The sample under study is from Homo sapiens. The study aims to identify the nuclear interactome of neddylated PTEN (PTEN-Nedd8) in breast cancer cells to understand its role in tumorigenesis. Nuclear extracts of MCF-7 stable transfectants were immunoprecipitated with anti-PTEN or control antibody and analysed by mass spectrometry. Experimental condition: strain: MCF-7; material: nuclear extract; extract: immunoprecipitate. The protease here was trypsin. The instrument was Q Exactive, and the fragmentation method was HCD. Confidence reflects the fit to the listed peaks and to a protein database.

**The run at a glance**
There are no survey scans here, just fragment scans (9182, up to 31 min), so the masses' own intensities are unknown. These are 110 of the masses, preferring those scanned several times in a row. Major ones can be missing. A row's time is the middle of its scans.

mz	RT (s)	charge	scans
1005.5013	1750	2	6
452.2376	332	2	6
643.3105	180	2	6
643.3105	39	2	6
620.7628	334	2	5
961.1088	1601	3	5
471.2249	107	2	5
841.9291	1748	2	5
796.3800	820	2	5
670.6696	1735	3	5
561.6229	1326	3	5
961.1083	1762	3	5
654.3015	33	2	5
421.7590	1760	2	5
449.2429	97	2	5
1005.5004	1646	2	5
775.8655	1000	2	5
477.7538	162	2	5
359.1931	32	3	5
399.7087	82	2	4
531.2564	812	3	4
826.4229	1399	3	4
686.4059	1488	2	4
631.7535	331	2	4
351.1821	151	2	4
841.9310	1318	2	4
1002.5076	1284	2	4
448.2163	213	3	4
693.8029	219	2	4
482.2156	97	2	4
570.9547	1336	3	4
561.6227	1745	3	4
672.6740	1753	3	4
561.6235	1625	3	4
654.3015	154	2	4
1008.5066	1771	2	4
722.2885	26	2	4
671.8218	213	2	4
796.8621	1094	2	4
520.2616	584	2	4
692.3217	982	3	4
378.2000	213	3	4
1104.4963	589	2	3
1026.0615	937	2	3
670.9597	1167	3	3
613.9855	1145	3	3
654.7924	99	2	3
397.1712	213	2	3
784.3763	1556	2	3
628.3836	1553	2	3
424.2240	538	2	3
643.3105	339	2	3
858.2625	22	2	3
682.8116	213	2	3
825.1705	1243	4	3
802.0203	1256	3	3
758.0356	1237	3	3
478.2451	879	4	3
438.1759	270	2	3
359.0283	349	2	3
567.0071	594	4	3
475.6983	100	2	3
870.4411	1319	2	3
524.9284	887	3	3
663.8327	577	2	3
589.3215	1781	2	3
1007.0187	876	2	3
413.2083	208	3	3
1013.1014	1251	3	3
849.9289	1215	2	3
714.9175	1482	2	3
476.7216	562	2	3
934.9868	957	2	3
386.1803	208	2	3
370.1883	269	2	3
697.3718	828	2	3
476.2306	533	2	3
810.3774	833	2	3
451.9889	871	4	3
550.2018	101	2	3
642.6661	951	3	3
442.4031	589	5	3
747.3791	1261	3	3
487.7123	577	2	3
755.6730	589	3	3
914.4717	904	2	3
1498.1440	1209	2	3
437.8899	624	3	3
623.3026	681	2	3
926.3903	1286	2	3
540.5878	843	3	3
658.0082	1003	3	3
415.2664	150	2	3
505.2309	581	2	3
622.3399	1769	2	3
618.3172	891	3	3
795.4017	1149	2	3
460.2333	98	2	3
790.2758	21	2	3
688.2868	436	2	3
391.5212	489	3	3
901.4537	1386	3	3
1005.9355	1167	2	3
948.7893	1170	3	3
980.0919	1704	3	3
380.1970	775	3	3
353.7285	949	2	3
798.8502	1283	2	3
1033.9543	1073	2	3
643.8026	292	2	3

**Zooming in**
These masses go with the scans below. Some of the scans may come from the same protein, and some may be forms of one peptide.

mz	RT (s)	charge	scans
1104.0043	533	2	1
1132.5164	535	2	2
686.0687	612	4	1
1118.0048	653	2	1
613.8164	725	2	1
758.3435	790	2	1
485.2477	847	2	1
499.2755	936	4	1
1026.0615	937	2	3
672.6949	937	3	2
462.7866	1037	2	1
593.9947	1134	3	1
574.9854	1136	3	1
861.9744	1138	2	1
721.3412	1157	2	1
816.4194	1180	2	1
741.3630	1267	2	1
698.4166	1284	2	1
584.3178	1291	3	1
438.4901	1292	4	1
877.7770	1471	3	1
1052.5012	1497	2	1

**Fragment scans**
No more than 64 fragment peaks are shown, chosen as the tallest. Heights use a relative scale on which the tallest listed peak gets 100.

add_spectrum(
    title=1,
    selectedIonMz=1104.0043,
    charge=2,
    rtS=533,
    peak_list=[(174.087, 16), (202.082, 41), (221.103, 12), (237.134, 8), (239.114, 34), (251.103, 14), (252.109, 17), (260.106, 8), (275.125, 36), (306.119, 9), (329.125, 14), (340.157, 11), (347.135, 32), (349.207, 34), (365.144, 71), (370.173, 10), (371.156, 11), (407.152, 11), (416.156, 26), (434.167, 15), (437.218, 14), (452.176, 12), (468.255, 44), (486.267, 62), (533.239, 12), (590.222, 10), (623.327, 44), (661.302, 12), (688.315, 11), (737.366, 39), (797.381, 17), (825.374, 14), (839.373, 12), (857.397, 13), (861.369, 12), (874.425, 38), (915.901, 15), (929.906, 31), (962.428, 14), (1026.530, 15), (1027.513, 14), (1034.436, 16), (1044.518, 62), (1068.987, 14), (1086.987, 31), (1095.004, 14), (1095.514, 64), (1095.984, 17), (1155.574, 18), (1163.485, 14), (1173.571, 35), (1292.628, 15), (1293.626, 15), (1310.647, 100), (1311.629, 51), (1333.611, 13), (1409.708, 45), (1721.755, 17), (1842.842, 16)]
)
Proposed sequence: NSYSC(+57.02)SVVHEGLHNHHTTK (99%)
Interpreted peaks: {"349.21": "y3", "486.27": "y4", "623.33": "y5", "737.37": "y6", "874.43": "y7", "1044.52": "y9", "1173.57": "y10", "1310.65": "y11", "1409.71": "y12", "1842.84": "y16", "202.08": "b2", "365.14": "b3", "452.18": "b4", "1034.44": "b9", "1163.49": "b10", "1721.76": "b15", "861.37": "b15(2+)", "929.91": "b16(2+)", "468.26": "y4-H2O", "857.40": "y7-NH3", "1026.53": "y9-H2O", "1027.51": "y9-NH3", "1155.57": "y10-H2O", "1292.63": "y11-H2O", "1293.63": "y11-NH3", "347.14": "b3-H2O", "434.17": "b4-H2O", "174.09": "a2", "1095.00": "precursor-H2O(2+)", "221.10": "int. HT-H2O", "237.13": "int. VH", "239.11": "int. HT", "251.10": "int. SY", "252.11": "int. HN", "275.13": "int. HH"}

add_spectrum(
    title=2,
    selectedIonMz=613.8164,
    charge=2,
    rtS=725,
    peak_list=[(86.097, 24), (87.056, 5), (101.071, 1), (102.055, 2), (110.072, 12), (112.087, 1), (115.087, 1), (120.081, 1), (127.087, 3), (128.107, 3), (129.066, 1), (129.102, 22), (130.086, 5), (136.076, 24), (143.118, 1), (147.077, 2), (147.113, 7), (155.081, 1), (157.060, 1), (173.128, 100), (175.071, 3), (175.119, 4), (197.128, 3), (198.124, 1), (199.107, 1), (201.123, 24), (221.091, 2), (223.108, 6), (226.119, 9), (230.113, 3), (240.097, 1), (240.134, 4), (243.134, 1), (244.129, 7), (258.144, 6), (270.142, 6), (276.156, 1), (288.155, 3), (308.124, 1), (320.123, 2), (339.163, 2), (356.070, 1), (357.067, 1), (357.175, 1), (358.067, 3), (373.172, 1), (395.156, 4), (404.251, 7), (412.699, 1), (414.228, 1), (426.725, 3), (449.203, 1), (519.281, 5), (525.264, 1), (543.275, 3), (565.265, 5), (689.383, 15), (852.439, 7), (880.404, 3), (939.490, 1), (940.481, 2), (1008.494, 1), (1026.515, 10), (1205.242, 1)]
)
Proposed sequence: SLSSYGIDKEK (99%)
Protein: Ubiquitin D (UBD, O15205)
Interpreted peaks: {"147.11": "y1", "276.16": "y2", "404.25": "y3", "519.28": "y4", "689.38": "y6", "852.44": "y7", "426.73": "y7(2+)", "939.49": "y8", "1026.52": "y9", "201.12": "b2", "288.16": "b3", "129.10": "y1-H2O", "130.09": "y1-NH3", "258.14": "y2-H2O", "1008.49": "y9-H2O", "270.14": "b3-H2O", "357.18": "b4-H2O", "173.13": "a2", "147.08": "int. SS-CO", "157.06": "int. SS-H2O", "175.07": "int. SS", "221.09": "int. YG", "244.13": "int. DK", "308.12": "int. SYG", "373.17": "int. DKE", "395.16": "int. SSYG", "449.20": "int. YGID", "86.10": "imm. L/I", "102.06": "imm. E", "136.08": "imm. Y"}

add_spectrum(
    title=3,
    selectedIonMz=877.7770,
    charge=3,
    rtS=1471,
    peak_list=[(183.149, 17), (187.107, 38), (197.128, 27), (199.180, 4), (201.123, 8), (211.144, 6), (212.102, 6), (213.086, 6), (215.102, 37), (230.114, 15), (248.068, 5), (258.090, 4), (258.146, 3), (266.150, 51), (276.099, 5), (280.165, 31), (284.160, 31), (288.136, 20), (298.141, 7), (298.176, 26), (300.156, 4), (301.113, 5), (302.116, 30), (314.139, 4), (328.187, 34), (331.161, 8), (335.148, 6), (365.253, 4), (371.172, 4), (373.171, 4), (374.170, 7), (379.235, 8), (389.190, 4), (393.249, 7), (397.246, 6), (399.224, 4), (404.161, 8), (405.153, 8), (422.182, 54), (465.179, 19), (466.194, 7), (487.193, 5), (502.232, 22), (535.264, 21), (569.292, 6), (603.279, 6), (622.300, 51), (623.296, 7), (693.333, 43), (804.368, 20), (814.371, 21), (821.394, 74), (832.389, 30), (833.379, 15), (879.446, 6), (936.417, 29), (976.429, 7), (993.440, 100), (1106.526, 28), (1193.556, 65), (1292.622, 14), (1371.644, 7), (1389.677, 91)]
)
Proposed sequence: DVVM(+57.02)TQTPLSLPVSLGDQASISC(+57.02)R (70%)
Interpreted peaks: {"335.15": "y2", "422.18": "y3", "535.26": "y4", "622.30": "y5", "693.33": "y6", "821.39": "y7", "936.42": "y8", "993.44": "y9", "1106.53": "y10", "1193.56": "y11", "1292.62": "y12", "1389.68": "y13", "215.10": "b2", "502.23": "b4", "603.28": "b5", "832.39": "b7", "405.15": "y3-NH3", "804.37": "y7-NH3", "814.37": "b7-H2O", "187.11": "a2", "183.15": "int. PL-CO", "197.13": "int. PV", "201.12": "int. LS", "211.14": "int. PL", "212.10": "int. TQ-H2O", "230.11": "int. TQ", "248.07": "int. SC(+57.02)", "258.15": "int. SLG", "266.15": "int. PVS-H2O", "280.17": "int. PLS-H2O", "284.16": "int. PVS", "288.14": "int. VM(+57.02)", "298.18": "int. PLS", "301.11": "int. GDQ", "331.16": "int. TQT", "373.17": "int. SLGD", "397.25": "int. SLPV", "399.22": "int. TPLS", "569.29": "int. PVSLGD"}

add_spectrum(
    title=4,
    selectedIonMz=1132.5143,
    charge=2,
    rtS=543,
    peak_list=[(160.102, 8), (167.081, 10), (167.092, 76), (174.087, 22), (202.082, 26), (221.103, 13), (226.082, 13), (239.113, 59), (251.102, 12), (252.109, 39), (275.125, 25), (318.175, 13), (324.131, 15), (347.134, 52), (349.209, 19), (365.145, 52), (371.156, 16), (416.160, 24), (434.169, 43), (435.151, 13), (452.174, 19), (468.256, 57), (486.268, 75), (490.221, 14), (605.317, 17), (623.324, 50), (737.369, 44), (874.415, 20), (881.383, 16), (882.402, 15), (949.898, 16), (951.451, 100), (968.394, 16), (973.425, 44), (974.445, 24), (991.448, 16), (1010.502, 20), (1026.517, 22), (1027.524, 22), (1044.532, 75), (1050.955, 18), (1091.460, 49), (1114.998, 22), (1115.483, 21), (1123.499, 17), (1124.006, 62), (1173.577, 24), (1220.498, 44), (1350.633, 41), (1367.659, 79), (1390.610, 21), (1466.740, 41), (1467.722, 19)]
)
Against scan 1, this peptide measures about 57.02 Da heavier. The peaks in common include scan 1's b3, b4, y3, y4, y5, y6, y9 and y10. Moved by the same mass: that scan's b9 to 1091.46, b10 to 1220.50, y11 to 1367.66, y12 to 1466.74.
Proposed sequence: NSYSC(+57.02)SVVH(+57.02)EGLHNHHTTK (90%)
Interpreted peaks: {"349.21": "y3", "486.27": "y4", "623.32": "y5", "737.37": "y6", "1044.53": "y9", "1173.58": "y10", "1367.66": "y11", "1466.74": "y12", "202.08": "b2", "365.15": "b3", "452.17": "b4", "1091.46": "b9", "1220.50": "b10", "1390.61": "b12", "468.26": "y4-H2O", "605.32": "y5-H2O", "1026.52": "y9-H2O", "1350.63": "y11-NH3", "347.13": "b3-H2O", "434.17": "b4-H2O", "435.15": "b4-NH3", "881.38": "b15-NH3(2+)", "949.90": "b16-NH3(2+)", "1050.96": "b18-NH3(2+)", "174.09": "a2", "1123.50": "precursor-H2O(2+)", "1124.01": "precursor-NH3(2+)", "221.10": "int. HT-H2O", "239.11": "int. HT", "251.10": "int. SY", "252.11": "int. HN", "275.13": "int. HH", "324.13": "int. H(+57.02)E", "1027.52": "y9-H2O iso1"}

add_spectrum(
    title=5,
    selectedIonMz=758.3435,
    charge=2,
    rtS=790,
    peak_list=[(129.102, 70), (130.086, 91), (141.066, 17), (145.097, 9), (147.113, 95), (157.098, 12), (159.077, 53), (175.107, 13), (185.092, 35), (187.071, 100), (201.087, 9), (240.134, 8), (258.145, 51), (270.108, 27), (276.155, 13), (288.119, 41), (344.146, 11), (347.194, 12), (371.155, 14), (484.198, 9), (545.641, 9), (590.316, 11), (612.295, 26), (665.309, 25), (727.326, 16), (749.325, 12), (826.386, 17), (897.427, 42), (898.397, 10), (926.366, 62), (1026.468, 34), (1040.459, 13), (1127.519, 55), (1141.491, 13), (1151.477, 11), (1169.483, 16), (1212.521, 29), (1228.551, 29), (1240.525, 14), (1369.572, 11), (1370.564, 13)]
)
Proposed sequence: GETTTEAVDAATAEK plus a sodium ion in place of a proton (+21.982 Da), site not determined (90%)
Protein: Immunoglobulin G-binding protein G (spg, P06654, Streptococcus sp.), a common contaminant
Interpreted peaks: {"147.11": "y1", "276.16": "y2", "347.19": "y3", "590.32": "y6", "727.33": "y7", "826.39": "y8", "897.43": "y9", "1026.47": "y10", "1127.52": "y11", "1228.55": "y12", "665.31": "y13(2+)", "187.07": "b2", "288.12": "b3", "926.37": "b9", "1169.48": "b12", "1240.53": "b13", "1369.57": "b14", "129.10": "y1-H2O", "130.09": "y1-NH3", "258.15": "y2-H2O", "270.11": "b3-H2O", "371.16": "b4-H2O", "1151.48": "b12-H2O", "159.08": "a2", "1141.49": "a12", "201.09": "int. EA", "1370.56": "b14 iso1"}

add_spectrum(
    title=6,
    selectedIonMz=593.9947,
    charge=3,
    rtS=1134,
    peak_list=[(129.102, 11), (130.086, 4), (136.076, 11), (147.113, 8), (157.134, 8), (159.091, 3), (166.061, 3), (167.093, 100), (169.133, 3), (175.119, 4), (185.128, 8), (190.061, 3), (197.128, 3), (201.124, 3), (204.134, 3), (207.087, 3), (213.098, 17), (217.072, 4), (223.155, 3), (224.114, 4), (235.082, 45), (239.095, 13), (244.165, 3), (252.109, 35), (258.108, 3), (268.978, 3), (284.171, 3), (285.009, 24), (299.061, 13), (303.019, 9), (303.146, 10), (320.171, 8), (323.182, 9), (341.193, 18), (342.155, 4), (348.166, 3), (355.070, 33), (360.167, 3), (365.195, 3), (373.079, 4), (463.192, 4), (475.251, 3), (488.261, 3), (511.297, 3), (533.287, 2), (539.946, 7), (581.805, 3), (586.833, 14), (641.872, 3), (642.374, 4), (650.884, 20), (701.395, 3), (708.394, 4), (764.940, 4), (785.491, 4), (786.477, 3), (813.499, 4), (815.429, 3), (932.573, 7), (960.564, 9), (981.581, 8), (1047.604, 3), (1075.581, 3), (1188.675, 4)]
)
Proposed sequence: NHLDYRPVALLFH(+57.02)K (75%)
Protein: Phosphatidylinositol 3,4,5-trisphosphate 3-phosphatase and dual-specificity protein phosphatase PTEN (PTEN, P60484), if the peptide is right
Interpreted peaks: {"147.11": "y1", "341.19": "y2", "488.26": "y3", "981.58": "y8", "650.88": "y10(2+)", "708.39": "y11(2+)", "764.94": "y12(2+)", "252.11": "b2", "365.20": "b3", "129.10": "y1-H2O", "130.09": "y1-NH3", "323.18": "y2-H2O", "235.08": "b2-NH3", "348.17": "b3-NH3", "463.19": "b4-NH3", "581.81": "b10-NH3(2+)", "224.11": "a2", "136.08": "imm. Y"}

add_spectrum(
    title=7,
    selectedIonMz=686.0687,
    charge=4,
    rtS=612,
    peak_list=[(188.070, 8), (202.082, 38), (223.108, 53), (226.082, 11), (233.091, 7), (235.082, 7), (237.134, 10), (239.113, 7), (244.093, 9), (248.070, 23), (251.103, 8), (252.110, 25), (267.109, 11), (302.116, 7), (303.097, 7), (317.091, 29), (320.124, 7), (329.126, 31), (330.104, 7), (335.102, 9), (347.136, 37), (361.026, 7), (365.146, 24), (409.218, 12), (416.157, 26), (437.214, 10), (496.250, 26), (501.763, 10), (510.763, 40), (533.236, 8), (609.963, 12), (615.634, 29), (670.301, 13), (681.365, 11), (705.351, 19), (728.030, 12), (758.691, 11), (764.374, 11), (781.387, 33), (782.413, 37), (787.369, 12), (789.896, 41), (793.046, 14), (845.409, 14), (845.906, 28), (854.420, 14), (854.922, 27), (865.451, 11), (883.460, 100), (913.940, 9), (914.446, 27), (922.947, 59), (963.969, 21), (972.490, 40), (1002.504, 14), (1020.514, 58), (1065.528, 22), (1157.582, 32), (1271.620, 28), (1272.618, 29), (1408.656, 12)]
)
Relative to scan 1, this peptide measures about 534.25 Da heavier. Recurring here: that scan's b2 and b3. Moved by the same mass: that scan's y3 to 883.46 (y7 here), y4 to 1020.51 (y8 here), y5 to 1157.58 (y9 here), y6 to 1271.62 (y10 here).
Proposed sequence: NSYSC(+57.02)SVVHEGLHNHHTTK(+57.02)SFSR (90%)
Interpreted peaks: {"409.22": "y3", "496.25": "y4", "681.37": "y5", "782.41": "y6", "883.46": "y7", "1020.51": "y8", "510.76": "y8(2+)", "1157.58": "y9", "1271.62": "y10", "789.90": "y13(2+)", "854.42": "y14(2+)", "922.95": "y15(2+)", "615.63": "y15(3+)", "972.49": "y16(2+)", "1065.53": "y18(2+)", "793.05": "y20(3+)", "202.08": "b2", "365.15": "b3", "865.45": "y7-H2O", "1002.50": "y8-H2O", "501.76": "y8-H2O(2+)", "781.39": "y13-NH3(2+)", "845.41": "y14-H2O(2+)", "845.91": "y14-NH3(2+)", "913.94": "y15-H2O(2+)", "914.45": "y15-NH3(2+)", "963.97": "y16-NH3(2+)", "347.14": "b3-H2O", "223.11": "int. SY-CO", "233.09": "int. SY-H2O", "237.13": "int. VH", "239.11": "int. HT", "248.07": "int. SC(+57.02)", "251.10": "int. SY", "252.11": "int. HN", "267.11": "int. HE", "317.09": "int. SC(+57.02)S-H2O", "335.10": "int. SC(+57.02)S", "437.21": "int. HEGL", "854.92": "y14(2+) iso1", "1272.62": "y10 iso1"}

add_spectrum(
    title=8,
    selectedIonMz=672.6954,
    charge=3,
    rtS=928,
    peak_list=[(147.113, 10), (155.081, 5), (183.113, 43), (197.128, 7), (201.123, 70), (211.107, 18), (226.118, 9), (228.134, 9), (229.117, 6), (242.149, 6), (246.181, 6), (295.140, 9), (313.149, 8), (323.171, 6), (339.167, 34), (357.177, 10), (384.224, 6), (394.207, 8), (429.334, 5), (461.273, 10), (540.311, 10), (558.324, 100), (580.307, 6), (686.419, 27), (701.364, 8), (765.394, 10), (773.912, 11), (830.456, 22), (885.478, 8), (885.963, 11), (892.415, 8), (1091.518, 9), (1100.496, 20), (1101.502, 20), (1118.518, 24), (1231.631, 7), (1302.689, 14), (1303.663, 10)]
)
Proposed sequence: EVQLQQSGPELVKPGASVK, carrying a sodium ion in place of a proton (+21.982 Da) at an undetermined site (90%)
Interpreted peaks: {"147.11": "y1", "246.18": "y2", "461.27": "y5", "558.32": "y6", "686.42": "y7", "773.91": "y15(2+)", "830.46": "y16(2+)", "229.12": "b2", "357.18": "b3", "1118.52": "b10", "540.31": "y6-H2O", "701.36": "y14-NH3(2+)", "765.39": "y15-NH3(2+)", "885.48": "y17-H2O(2+)", "211.11": "b2-H2O", "339.17": "b3-H2O", "580.31": "b5-H2O", "1100.50": "b10-H2O", "201.12": "a2", "155.08": "int. GP", "226.12": "int. PGA", "228.13": "int. VQ", "242.15": "int. QL", "313.15": "int. PGAS", "1101.50": "b10-H2O iso1"}

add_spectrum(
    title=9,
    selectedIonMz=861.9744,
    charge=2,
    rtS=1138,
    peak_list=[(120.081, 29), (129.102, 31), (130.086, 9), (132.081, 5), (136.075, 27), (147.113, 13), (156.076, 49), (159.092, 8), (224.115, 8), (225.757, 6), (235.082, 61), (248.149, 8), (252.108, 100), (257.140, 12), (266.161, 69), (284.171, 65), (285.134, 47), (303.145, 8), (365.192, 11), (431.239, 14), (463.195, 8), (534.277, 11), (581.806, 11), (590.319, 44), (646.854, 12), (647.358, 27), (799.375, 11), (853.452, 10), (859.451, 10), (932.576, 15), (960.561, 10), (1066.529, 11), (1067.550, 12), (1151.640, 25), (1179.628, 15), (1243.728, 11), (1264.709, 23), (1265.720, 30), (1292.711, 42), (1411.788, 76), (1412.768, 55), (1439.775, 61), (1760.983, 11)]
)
Proposed sequence: NHLDYRPVALLFHK (98%)
Protein: Phosphatidylinositol 3,4,5-trisphosphate 3-phosphatase and dual-specificity protein phosphatase PTEN (PTEN, P60484)
Interpreted peaks: {"147.11": "y1", "284.17": "y2", "431.24": "y3", "1243.73": "y10", "252.11": "b2", "365.19": "b3", "799.38": "b6", "1066.53": "b9", "1179.63": "b10", "590.32": "b10(2+)", "1292.71": "b11", "646.85": "b11(2+)", "1439.78": "b12", "129.10": "y1-H2O", "130.09": "y1-NH3", "266.16": "y2-H2O", "235.08": "b2-NH3", "463.20": "b4-NH3", "581.81": "b10-NH3(2+)", "224.12": "a2", "1264.71": "a11", "1411.79": "a12", "853.45": "precursor-NH3(2+)", "257.14": "int. FH-CO", "285.13": "int. FH", "120.08": "imm. F", "136.08": "imm. Y", "1265.72": "a11 iso1"}

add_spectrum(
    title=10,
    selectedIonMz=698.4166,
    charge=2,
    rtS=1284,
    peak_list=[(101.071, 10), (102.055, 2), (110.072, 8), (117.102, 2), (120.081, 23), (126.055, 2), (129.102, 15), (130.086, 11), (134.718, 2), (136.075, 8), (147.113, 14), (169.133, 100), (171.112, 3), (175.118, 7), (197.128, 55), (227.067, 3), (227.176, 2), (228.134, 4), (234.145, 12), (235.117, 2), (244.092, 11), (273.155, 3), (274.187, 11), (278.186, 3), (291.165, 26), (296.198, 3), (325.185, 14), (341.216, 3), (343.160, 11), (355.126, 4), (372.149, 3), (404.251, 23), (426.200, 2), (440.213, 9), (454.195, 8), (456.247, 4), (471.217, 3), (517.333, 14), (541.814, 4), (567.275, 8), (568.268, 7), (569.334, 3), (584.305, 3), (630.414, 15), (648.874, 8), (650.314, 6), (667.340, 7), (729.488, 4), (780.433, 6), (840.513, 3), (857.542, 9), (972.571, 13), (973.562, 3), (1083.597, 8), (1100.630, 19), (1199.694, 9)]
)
Proposed sequence: VPVQDQVLLLGSK (99%)
Protein: Ubiquitin D (UBD, O15205)
Interpreted peaks: {"147.11": "y1", "234.15": "y2", "291.17": "y3", "404.25": "y4", "517.33": "y5", "630.41": "y6", "729.49": "y7", "857.54": "y8", "972.57": "y9", "1100.63": "y10", "1199.69": "y11", "648.87": "y12(2+)", "197.13": "b2", "296.20": "b3", "667.34": "b6", "129.10": "y1-H2O", "130.09": "y1-NH3", "273.16": "y3-H2O", "840.51": "y8-NH3", "1083.60": "y10-NH3", "541.81": "y10-H2O(2+)", "278.19": "b3-H2O", "650.31": "b6-NH3", "169.13": "a2", "171.11": "int. LG", "227.18": "int. LL", "228.13": "int. VQ", "244.09": "int. QD", "325.19": "int. PVQ", "341.22": "int. QVL", "343.16": "int. VQD", "372.15": "int. QDQ", "440.21": "int. PVQD", "456.25": "int. DQVL", "471.22": "int. VQDQ", "568.27": "int. PVQDQ", "101.07": "imm. Q"}

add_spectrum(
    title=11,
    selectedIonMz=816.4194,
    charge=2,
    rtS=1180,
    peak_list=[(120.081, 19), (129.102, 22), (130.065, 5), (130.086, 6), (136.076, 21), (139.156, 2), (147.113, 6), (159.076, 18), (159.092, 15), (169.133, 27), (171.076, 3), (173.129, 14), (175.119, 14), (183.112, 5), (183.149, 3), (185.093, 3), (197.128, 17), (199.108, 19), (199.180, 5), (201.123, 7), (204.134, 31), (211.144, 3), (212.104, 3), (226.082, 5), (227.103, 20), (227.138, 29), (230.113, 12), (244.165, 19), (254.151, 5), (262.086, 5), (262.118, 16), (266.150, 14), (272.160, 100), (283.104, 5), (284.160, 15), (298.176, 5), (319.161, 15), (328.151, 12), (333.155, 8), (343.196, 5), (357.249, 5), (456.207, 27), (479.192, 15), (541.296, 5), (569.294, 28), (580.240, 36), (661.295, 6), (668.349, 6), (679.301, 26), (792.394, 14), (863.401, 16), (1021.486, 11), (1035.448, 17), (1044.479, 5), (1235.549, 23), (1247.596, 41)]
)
Proposed sequence: TGIIPETQIVTC(+57.02)N(+0.98)GK (99%)
Protein: Ubiquitin D (UBD, O15205)
Interpreted peaks: {"147.11": "y1", "204.13": "y2", "319.16": "y3", "479.19": "y4", "580.24": "y5", "792.39": "y7", "1247.60": "y11", "159.08": "b2", "272.16": "b3", "129.10": "y1-H2O", "130.09": "y1-NH3", "661.30": "y6-H2O", "254.15": "b3-H2O", "244.17": "a3", "173.13": "int. VT-CO", "183.11": "int. VT-H2O", "183.15": "int. IP-CO", "199.11": "int. PE-CO", "201.12": "int. VT", "211.14": "int. IP", "212.10": "int. TQ-H2O", "227.10": "int. PE", "230.11": "int. TQ", "262.09": "int. TC(+57.02)", "328.15": "int. PET", "343.20": "int. TQI", "456.21": "int. PETQ", "569.29": "int. PETQI"}

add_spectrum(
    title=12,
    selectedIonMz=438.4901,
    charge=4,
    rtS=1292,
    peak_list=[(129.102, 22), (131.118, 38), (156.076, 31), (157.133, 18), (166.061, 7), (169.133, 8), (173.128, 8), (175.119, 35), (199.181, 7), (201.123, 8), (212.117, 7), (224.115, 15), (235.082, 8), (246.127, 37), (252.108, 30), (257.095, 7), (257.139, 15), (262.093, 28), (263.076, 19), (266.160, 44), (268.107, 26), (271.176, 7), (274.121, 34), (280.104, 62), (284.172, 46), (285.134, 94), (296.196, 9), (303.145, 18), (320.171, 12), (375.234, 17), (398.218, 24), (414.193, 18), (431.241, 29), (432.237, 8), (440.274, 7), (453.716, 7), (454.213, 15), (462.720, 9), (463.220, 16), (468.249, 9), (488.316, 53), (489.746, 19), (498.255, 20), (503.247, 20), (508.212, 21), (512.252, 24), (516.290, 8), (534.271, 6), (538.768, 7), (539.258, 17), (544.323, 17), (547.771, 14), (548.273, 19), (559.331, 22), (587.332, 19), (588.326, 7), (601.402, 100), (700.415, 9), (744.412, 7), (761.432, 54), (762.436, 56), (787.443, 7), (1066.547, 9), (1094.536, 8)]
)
Relative to scan 9, this peptide measures about 28.00 Da heavier. Shared peaks include that scan's y2 and y3. Moved by the same mass: that scan's b2 to 280.10, b9 to 1094.54.
Proposed sequence: (+27.99)-NHLDYRPVALLFHK (80%)
Protein: Phosphatidylinositol 3,4,5-trisphosphate 3-phosphatase and dual-specificity protein phosphatase PTEN (PTEN, P60484), if the peptide is right
Interpreted peaks: {"284.17": "y2", "431.24": "y3", "544.32": "y4", "280.10": "b2", "508.21": "b4", "414.19": "b6(2+)", "462.72": "b7(2+)", "512.25": "b8(2+)", "1094.54": "b9", "547.77": "b9(2+)", "129.10": "y1-H2O", "266.16": "y2-H2O", "262.09": "b2-H2O", "263.08": "b2-NH3", "453.72": "b7-H2O(2+)", "503.25": "b8-H2O(2+)", "538.77": "b9-H2O(2+)", "539.26": "b9-NH3(2+)", "252.11": "a2", "1066.55": "a9", "398.22": "int. LFH", "516.29": "int. YRPV", "548.27": "b9(2+) iso1"}

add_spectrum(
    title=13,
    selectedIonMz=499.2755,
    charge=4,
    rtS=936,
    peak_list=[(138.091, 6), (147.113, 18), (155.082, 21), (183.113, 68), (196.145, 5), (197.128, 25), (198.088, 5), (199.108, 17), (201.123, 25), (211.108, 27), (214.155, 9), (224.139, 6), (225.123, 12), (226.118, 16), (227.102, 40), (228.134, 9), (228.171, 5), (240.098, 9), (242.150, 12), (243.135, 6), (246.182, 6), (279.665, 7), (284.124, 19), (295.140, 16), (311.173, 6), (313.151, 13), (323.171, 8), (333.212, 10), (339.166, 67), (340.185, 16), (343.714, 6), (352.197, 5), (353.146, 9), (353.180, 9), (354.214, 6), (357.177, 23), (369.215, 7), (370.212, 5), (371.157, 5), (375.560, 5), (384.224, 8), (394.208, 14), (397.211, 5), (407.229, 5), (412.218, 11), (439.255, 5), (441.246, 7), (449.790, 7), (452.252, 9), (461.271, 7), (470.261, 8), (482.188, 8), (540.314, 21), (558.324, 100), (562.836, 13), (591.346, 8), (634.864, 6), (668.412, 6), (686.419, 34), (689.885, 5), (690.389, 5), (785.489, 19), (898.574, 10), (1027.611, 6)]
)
Compared with scan 8, this peptide measures about 21.99 Da lighter. The peaks in common include scan 8's b3, y1, y2, y5, y6 and y7.
Proposed sequence: EVQLQQSGPELVKPGASVK (90%)
Interpreted peaks: {"147.11": "y1", "246.18": "y2", "333.21": "y3", "461.27": "y5", "558.32": "y6", "279.67": "y6(2+)", "686.42": "y7", "343.71": "y7(2+)", "785.49": "y8", "898.57": "y9", "449.79": "y9(2+)", "1027.61": "y10", "562.84": "y11(2+)", "375.56": "y11(3+)", "591.35": "y12(2+)", "634.86": "y13(2+)", "357.18": "b3", "470.26": "b4", "228.17": "y2-H2O", "540.31": "y6-H2O", "668.41": "y7-H2O", "689.89": "y14-H2O(2+)", "211.11": "b2-H2O", "339.17": "b3-H2O", "452.25": "b4-H2O", "201.12": "a2", "155.08": "int. GP", "199.11": "int. PE-CO", "214.16": "int. QL-CO", "225.12": "int. EL-H2O", "226.12": "int. PGA", "227.10": "int. PE", "228.13": "int. VQ", "242.15": "int. QL", "243.14": "int. EL", "284.12": "int. GPE", "313.15": "int. PGAS", "340.19": "int. PEL", "354.21": "int. KPGA", "371.16": "int. SGPE", "397.21": "int. GPEL", "412.22": "int. PGASV", "439.26": "int. PELV", "690.39": "y14-H2O(2+) iso1"}

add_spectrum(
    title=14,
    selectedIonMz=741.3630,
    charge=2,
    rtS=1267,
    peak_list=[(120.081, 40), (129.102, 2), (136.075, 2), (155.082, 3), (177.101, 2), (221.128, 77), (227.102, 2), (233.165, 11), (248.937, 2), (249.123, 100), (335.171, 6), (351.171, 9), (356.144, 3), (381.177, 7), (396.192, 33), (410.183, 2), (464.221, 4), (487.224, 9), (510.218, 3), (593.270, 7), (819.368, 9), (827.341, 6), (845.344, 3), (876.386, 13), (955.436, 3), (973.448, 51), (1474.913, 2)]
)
Proposed sequence: TFFIPGPEETSEK (99%)
Protein: Phosphatidylinositol 3,4,5-trisphosphate 3-phosphatase and dual-specificity protein phosphatase PTEN (PTEN, P60484)
Interpreted peaks: {"593.27": "y5", "819.37": "y7", "410.18": "y7(2+)", "876.39": "y8", "973.45": "y9", "487.22": "y9(2+)", "249.12": "b2", "396.19": "b3", "129.10": "y1-H2O", "955.44": "y9-H2O", "221.13": "a2", "155.08": "int. PG", "227.10": "int. PE", "356.14": "int. PEE", "381.18": "int. PGPE", "510.22": "int. PGPEE", "120.08": "imm. F"}

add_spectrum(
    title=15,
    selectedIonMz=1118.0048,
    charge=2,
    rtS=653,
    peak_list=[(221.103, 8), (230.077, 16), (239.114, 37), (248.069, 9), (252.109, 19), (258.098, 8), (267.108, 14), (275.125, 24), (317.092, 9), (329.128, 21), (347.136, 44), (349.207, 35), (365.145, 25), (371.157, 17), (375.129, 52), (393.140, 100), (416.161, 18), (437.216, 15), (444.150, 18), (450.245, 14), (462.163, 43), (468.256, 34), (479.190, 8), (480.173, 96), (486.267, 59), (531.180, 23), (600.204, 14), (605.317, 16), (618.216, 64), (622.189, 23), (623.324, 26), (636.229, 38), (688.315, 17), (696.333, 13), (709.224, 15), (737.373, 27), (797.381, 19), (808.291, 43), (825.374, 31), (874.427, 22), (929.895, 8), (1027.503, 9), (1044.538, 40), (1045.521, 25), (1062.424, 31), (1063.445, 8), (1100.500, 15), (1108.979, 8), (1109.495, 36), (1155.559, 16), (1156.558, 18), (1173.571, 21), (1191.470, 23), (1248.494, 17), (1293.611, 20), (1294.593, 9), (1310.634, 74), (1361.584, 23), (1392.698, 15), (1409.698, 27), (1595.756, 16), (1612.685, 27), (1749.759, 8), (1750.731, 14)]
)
Relative to scan 1, this peptide measures about 28.00 Da heavier. Shared peaks include scan 1's y4, y5, y6, y7, y9, y10, y11 and y12. Moved by the same mass: that scan's b2 to 230.08, b3 to 393.14, b4 to 480.17, b9 to 1062.42, b10 to 1191.47.
Proposed sequence: (+27.99)-NSYSC(+57.02)SVVHEGLHNHHTTK (90%)
Interpreted peaks: {"349.21": "y3", "486.27": "y4", "623.32": "y5", "737.37": "y6", "874.43": "y7", "1044.54": "y9", "1173.57": "y10", "1310.63": "y11", "1409.70": "y12", "230.08": "b2", "393.14": "b3", "480.17": "b4", "1062.42": "b9", "1191.47": "b10", "1248.49": "b11", "1361.58": "b12", "1612.69": "b14", "1749.76": "b15", "468.26": "y4-H2O", "605.32": "y5-H2O", "1027.50": "y9-NH3", "1155.56": "y10-H2O", "1156.56": "y10-NH3", "1293.61": "y11-NH3", "375.13": "b3-H2O", "462.16": "b4-H2O", "622.19": "b5-H2O", "709.22": "b6-H2O", "808.29": "b7-H2O", "365.15": "a3", "1109.50": "precursor-NH3(2+)", "221.10": "int. HT-H2O", "239.11": "int. HT", "248.07": "int. SC(+57.02)", "252.11": "int. HN", "267.11": "int. HE", "275.13": "int. HH", "329.13": "int. C(+57.02)SV-H2O", "347.14": "int. C(+57.02)SV", "437.22": "int. HEGL"}

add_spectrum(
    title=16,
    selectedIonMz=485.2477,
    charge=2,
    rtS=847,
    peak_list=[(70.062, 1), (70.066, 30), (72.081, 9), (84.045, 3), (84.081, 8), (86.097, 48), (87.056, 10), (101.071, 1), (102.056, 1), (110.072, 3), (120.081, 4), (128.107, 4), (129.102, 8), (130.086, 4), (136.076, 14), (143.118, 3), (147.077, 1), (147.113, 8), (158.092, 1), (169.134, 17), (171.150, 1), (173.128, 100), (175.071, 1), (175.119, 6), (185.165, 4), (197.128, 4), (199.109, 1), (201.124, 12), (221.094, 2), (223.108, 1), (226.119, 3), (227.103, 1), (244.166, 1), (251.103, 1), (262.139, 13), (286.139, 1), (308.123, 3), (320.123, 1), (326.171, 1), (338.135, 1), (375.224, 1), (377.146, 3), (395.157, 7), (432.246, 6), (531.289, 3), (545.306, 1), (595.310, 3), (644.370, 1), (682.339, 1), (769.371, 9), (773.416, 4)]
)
Compared with scan 2, the neutral mass is about 257.14 Da lighter. Recurring here: that scan's b2 and y1. Moved by the same mass: scan 2's y4 to 262.14 (y2 here), y6 to 432.25 (y4 here), y7 to 595.31 (y5 here), y8 to 682.34 (y6 here), y9 to 769.37 (y7 here).
Proposed sequence: SLSSYGIDK (99%)
Protein: Ubiquitin D (UBD, O15205)
Interpreted peaks: {"147.11": "y1", "262.14": "y2", "375.22": "y3", "432.25": "y4", "595.31": "y5", "682.34": "y6", "769.37": "y7", "201.12": "b2", "129.10": "y1-H2O", "130.09": "y1-NH3", "173.13": "a2", "147.08": "int. SS-CO", "175.07": "int. SS", "221.09": "int. YG", "223.11": "int. SY-CO", "251.10": "int. SY", "286.14": "int. GID", "308.12": "int. SYG", "320.12": "int. SSY-H2O", "338.14": "int. SSY", "395.16": "int. SSYG", "84.08": "imm. K-NH3", "86.10": "imm. L/I", "136.08": "imm. Y"}

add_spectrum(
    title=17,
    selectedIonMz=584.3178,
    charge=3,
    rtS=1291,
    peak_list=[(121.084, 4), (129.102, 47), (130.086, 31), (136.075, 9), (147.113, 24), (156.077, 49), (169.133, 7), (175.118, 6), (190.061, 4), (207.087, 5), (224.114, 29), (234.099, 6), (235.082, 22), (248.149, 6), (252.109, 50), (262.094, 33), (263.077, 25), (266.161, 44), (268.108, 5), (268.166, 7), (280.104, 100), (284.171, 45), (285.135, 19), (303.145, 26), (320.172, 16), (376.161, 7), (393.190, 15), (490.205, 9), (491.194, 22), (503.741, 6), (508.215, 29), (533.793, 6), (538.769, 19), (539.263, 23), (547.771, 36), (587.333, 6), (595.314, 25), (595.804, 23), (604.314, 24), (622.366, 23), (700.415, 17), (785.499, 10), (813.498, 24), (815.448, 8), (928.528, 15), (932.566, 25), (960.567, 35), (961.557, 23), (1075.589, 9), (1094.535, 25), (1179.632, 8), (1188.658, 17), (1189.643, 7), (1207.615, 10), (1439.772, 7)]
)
Compared with scan 9, this peptide measures about 28.00 Da heavier. The peaks in common include that scan's y1 and y2. Moved by the same mass, divided by the ion's charge: that scan's b2 to 280.10, b3 to 393.19, b9 to 1094.54, b10 to 1207.62, b10(2+) to 604.31.
Proposed sequence: (+27.99)-NHLDYRPVALLFHK (85%)
Protein: Phosphatidylinositol 3,4,5-trisphosphate 3-phosphatase and dual-specificity protein phosphatase PTEN (PTEN, P60484)
Interpreted peaks: {"147.11": "y1", "284.17": "y2", "622.37": "y10(2+)", "280.10": "b2", "393.19": "b3", "508.22": "b4", "1094.54": "b9", "547.77": "b9(2+)", "1207.62": "b10", "604.31": "b10(2+)", "129.10": "y1-H2O", "130.09": "y1-NH3", "266.16": "y2-H2O", "262.09": "b2-H2O", "263.08": "b2-NH3", "376.16": "b3-NH3", "490.21": "b4-H2O", "503.74": "b8-NH3(2+)", "538.77": "b9-H2O(2+)", "539.26": "b9-NH3(2+)", "595.31": "b10-H2O(2+)", "595.80": "b10-NH3(2+)", "252.11": "a2", "1179.63": "a10", "268.17": "int. PVA", "285.14": "int. FH", "320.17": "int. YR", "136.08": "imm. Y"}

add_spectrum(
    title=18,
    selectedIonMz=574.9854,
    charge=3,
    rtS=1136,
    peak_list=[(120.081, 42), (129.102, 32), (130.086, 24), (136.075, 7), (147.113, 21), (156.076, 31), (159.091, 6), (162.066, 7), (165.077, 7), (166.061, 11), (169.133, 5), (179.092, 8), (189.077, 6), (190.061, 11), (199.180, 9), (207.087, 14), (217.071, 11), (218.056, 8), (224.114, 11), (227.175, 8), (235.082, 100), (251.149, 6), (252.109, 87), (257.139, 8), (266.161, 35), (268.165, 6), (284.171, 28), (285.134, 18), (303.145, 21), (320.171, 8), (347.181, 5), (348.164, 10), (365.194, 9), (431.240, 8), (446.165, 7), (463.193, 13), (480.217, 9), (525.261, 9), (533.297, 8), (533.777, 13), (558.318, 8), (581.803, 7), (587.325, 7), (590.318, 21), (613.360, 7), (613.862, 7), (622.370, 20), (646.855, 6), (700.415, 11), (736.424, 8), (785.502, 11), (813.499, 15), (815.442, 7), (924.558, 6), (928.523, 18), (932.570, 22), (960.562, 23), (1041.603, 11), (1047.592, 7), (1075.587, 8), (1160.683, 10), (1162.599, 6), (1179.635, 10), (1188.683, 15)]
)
Same neutral mass as scan 9, at another charge and at about the same time. Recurring here: that scan's b2, b3, b10, b10(2+), b11(2+), y1, y2 and y3.
Proposed sequence: NHLDYRPVALLFHK (99%)
Protein: Phosphatidylinositol 3,4,5-trisphosphate 3-phosphatase and dual-specificity protein phosphatase PTEN (PTEN, P60484)
Interpreted peaks: {"147.11": "y1", "284.17": "y2", "431.24": "y3", "924.56": "y8", "622.37": "y10(2+)", "736.42": "y12(2+)", "252.11": "b2", "365.19": "b3", "480.22": "b4", "533.78": "b9(2+)", "1179.64": "b10", "590.32": "b10(2+)", "646.86": "b11(2+)", "129.10": "y1-H2O", "130.09": "y1-NH3", "266.16": "y2-H2O", "613.86": "y10-NH3(2+)", "235.08": "b2-NH3", "347.18": "b3-H2O", "348.16": "b3-NH3", "463.19": "b4-NH3", "525.26": "b9-NH3(2+)", "1162.60": "b10-NH3", "581.80": "b10-NH3(2+)", "224.11": "a2", "199.18": "int. LL-CO", "227.18": "int. LL", "251.15": "int. HL", "257.14": "int. FH-CO", "268.17": "int. PVA", "285.13": "int. FH", "320.17": "int. YR", "120.08": "imm. F", "136.08": "imm. Y"}

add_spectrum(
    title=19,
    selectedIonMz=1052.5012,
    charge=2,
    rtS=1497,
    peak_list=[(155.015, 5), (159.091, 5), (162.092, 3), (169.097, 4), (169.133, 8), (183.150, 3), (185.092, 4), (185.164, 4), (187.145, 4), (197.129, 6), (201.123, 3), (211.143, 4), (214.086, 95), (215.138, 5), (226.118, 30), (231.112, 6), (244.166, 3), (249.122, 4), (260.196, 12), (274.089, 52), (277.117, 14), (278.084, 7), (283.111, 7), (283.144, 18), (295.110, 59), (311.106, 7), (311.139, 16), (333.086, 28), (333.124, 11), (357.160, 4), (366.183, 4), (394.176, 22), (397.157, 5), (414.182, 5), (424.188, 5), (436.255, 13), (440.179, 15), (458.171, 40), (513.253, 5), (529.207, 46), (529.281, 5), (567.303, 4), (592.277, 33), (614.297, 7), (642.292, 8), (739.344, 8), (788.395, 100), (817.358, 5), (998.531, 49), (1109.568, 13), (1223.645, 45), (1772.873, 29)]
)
Proposed sequence: FM(+15.99)YFEFPQPLPVC(+57.02)GDIK (90%)
Protein: Phosphatidylinositol 3,4,5-trisphosphate 3-phosphatase and dual-specificity protein phosphatase PTEN (PTEN, P60484)
Interpreted peaks: {"260.20": "y2", "592.28": "y5", "788.40": "y7", "998.53": "y9", "1223.65": "y11", "295.11": "b2", "458.17": "b3", "1109.57": "y10-NH3", "231.11": "b2-CH4SO", "394.18": "b3-CH4SO", "817.36": "b6-CH4SO", "333.09": "int. C(+57.02)GD", "357.16": "int. PVC(+57.02)", "414.18": "int. PVC(+57.02)G", "424.19": "int. FEF", "436.26": "int. PQPL", "440.18": "int. YFE", "529.21": "int. PVC(+57.02)GD", "642.29": "int. PVC(+57.02)GDI"}

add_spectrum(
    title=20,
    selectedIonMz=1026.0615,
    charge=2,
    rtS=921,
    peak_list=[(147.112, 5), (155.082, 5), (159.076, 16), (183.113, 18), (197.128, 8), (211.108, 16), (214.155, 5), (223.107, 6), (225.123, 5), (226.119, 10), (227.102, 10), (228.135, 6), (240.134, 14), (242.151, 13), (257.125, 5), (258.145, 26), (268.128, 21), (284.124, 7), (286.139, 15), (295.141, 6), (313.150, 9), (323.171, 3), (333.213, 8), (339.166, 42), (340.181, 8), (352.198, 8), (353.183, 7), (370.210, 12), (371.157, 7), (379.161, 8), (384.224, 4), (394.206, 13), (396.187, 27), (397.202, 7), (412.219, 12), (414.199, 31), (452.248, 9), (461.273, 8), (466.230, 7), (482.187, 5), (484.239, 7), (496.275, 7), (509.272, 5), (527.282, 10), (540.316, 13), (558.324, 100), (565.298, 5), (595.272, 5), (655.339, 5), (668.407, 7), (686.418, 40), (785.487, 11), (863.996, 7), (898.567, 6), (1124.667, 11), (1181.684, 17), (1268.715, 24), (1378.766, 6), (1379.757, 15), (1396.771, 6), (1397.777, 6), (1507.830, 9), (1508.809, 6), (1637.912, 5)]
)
Compared with scan 13, the neutral mass is about 57.04 Da heavier. Shared peaks include that scan's y1, y3, y5, y6, y7, y8 and y9.
Proposed sequence: E(+57.02)VQLQQSGPELVKPGASVK (55%) or (+57.02)-EVQLQQSGPELVKPGASVK (15%)
Same sequence; the site is what is uncertain.
Interpreted peaks (first sequence): {"147.11": "y1", "333.21": "y3", "461.27": "y5", "558.32": "y6", "686.42": "y7", "785.49": "y8", "898.57": "y9", "1124.67": "y11", "1181.68": "y12", "1268.72": "y13", "1396.77": "y14", "1637.91": "y16", "286.14": "b2", "414.20": "b3", "527.28": "b4", "655.34": "b5", "540.32": "y6-H2O", "668.41": "y7-H2O", "1378.77": "y14-H2O", "1379.76": "y14-NH3", "268.13": "b2-H2O", "396.19": "b3-H2O", "509.27": "b4-H2O", "159.08": "a1", "258.15": "a2", "155.08": "int. GP", "214.16": "int. QL-CO", "226.12": "int. PGA", "227.10": "int. PE", "228.14": "int. VQ", "242.15": "int. QL", "257.13": "int. QQ", "284.12": "int. GPE", "313.15": "int. PGAS", "370.21": "int. QLQ", "371.16": "int. SGPE", "412.22": "int. PGASV", "1397.78": "y14 iso1"}

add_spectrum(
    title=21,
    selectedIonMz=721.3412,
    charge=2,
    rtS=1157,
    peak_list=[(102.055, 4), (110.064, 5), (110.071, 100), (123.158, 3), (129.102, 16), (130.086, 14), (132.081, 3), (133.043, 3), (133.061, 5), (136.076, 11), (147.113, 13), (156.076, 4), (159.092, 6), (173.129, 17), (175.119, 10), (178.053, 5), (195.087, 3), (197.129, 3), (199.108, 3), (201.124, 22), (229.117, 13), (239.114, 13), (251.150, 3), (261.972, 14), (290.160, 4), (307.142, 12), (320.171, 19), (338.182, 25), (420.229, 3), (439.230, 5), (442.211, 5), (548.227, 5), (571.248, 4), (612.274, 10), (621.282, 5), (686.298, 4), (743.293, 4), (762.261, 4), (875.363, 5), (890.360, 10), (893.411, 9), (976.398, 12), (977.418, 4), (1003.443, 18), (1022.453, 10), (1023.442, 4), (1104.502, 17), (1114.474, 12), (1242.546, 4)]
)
Proposed sequence: SLHTLFGDELC(+57.02)K and a sodium ion in place of a proton (+21.982 Da), position not fixed by the fragments (90%)
Protein: Albumin (ALB, P02769, Bos taurus), a common contaminant
Interpreted peaks: {"147.11": "y1", "307.14": "y2", "420.23": "y3", "571.25": "y4", "743.29": "y6", "890.36": "y7", "1003.44": "y8", "1104.50": "y9", "621.28": "y10(2+)", "201.12": "b2", "338.18": "b3", "439.23": "b4", "1022.45": "b9", "129.10": "y1-H2O", "130.09": "y1-NH3", "612.27": "y10-H2O(2+)", "320.17": "b3-H2O", "173.13": "a2", "239.11": "int. HT", "251.15": "int. LH", "110.07": "imm. H", "133.04": "imm. C(cam)"}

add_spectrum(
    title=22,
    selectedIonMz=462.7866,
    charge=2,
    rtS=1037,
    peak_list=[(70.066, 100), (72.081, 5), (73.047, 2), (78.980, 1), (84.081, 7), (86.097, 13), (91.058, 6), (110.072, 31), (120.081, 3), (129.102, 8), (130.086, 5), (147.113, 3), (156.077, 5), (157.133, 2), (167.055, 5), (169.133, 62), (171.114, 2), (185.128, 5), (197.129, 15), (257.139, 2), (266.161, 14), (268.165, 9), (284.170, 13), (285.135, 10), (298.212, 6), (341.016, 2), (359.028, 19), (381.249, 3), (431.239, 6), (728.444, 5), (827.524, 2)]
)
Compared with scan 9, this peptide measures about 798.38 Da lighter. The peaks in common include that scan's y1, y2 and y3. Shifted by that mass: that scan's b10 to 381.25 (b4 here).
Proposed sequence: PVALLFHK (99%)
Protein: Phosphatidylinositol 3,4,5-trisphosphate 3-phosphatase and dual-specificity protein phosphatase PTEN (PTEN, P60484)
Interpreted peaks: {"147.11": "y1", "284.17": "y2", "431.24": "y3", "728.44": "y6", "197.13": "b2", "268.17": "b3", "381.25": "b4", "129.10": "y1-H2O", "130.09": "y1-NH3", "266.16": "y2-H2O", "169.13": "a2", "157.13": "int. AL-CO", "171.11": "int. VA", "185.13": "int. AL", "257.14": "int. FH-CO", "285.14": "int. FH", "298.21": "int. ALL", "70.07": "imm. P", "72.08": "imm. V", "84.08": "imm. K-NH3", "86.10": "imm. L/I", "110.07": "imm. H", "120.08": "imm. F"}

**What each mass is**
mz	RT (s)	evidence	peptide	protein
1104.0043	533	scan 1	NSYSC(+57.02)SVVHEGLHNHHTTK	-
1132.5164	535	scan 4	NSYSC(+57.02)SVVH(+57.02)EGLHNHHTTK	-
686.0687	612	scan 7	NSYSC(+57.02)SVVHEGLHNHHTTK(+57.02)SFSR	-
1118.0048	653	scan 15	(+27.99)-NSYSC(+57.02)SVVHEGLHNHHTTK	-
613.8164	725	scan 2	SLSSYGIDKEK	UBD
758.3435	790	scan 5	GETTTEAVDAATAEK and a sodium ion in place of a proton (+21.982 Da), position not fixed by the fragments	spg of Streptococcus sp., a contaminant
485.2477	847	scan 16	SLSSYGIDK	UBD
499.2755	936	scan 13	EVQLQQSGPELVKPGASVK	-
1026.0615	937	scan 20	E(+57.02)VQLQQSGPELVKPGASVK (uncertain)	-
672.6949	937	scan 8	EVQLQQSGPELVKPGASVK and a sodium ion in place of a proton (+21.982 Da), position not fixed by the fragments	-
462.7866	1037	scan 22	PVALLFHK	PTEN
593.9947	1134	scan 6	NHLDYRPVALLFH(+57.02)K (uncertain)	PTEN, if the peptide is right
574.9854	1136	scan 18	NHLDYRPVALLFHK	PTEN
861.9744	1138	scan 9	NHLDYRPVALLFHK	PTEN
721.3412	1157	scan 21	SLHTLFGDELC(+57.02)K, carrying a sodium ion in place of a proton (+21.982 Da) at an undetermined site	ALB of Bos taurus, a contaminant
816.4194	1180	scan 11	TGIIPETQIVTC(+57.02)N(+0.98)GK	UBD
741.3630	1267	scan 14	TFFIPGPEETSEK	PTEN
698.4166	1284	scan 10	VPVQDQVLLLGSK	UBD
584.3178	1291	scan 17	(+27.99)-NHLDYRPVALLFHK	PTEN
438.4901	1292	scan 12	(+27.99)-NHLDYRPVALLFHK (uncertain)	PTEN, if the peptide is right
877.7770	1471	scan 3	DVVM(+57.02)TQTPLSLPVSLGDQASISC(+57.02)R (uncertain)	-
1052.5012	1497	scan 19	FM(+15.99)YFEFPQPLPVC(+57.02)GDIK	PTEN

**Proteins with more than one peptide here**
- Scans 2, 10, 11 and 16: 4 peptides of Ubiquitin D (UBD, O15205). These scans cover residues 43-55, 62-72 and 123-137 of its 165 residues.
- Scans 9, 14, 17, 18, 19 and 22: 4 peptides of Phosphatidylinositol 3,4,5-trisphosphate 3-phosphatase and dual-specificity protein phosphatase PTEN (PTEN, P60484). These scans cover residues 184-197, 238-254 and 277-289 of its 403 residues. Scans 6 and 12 may belong here too.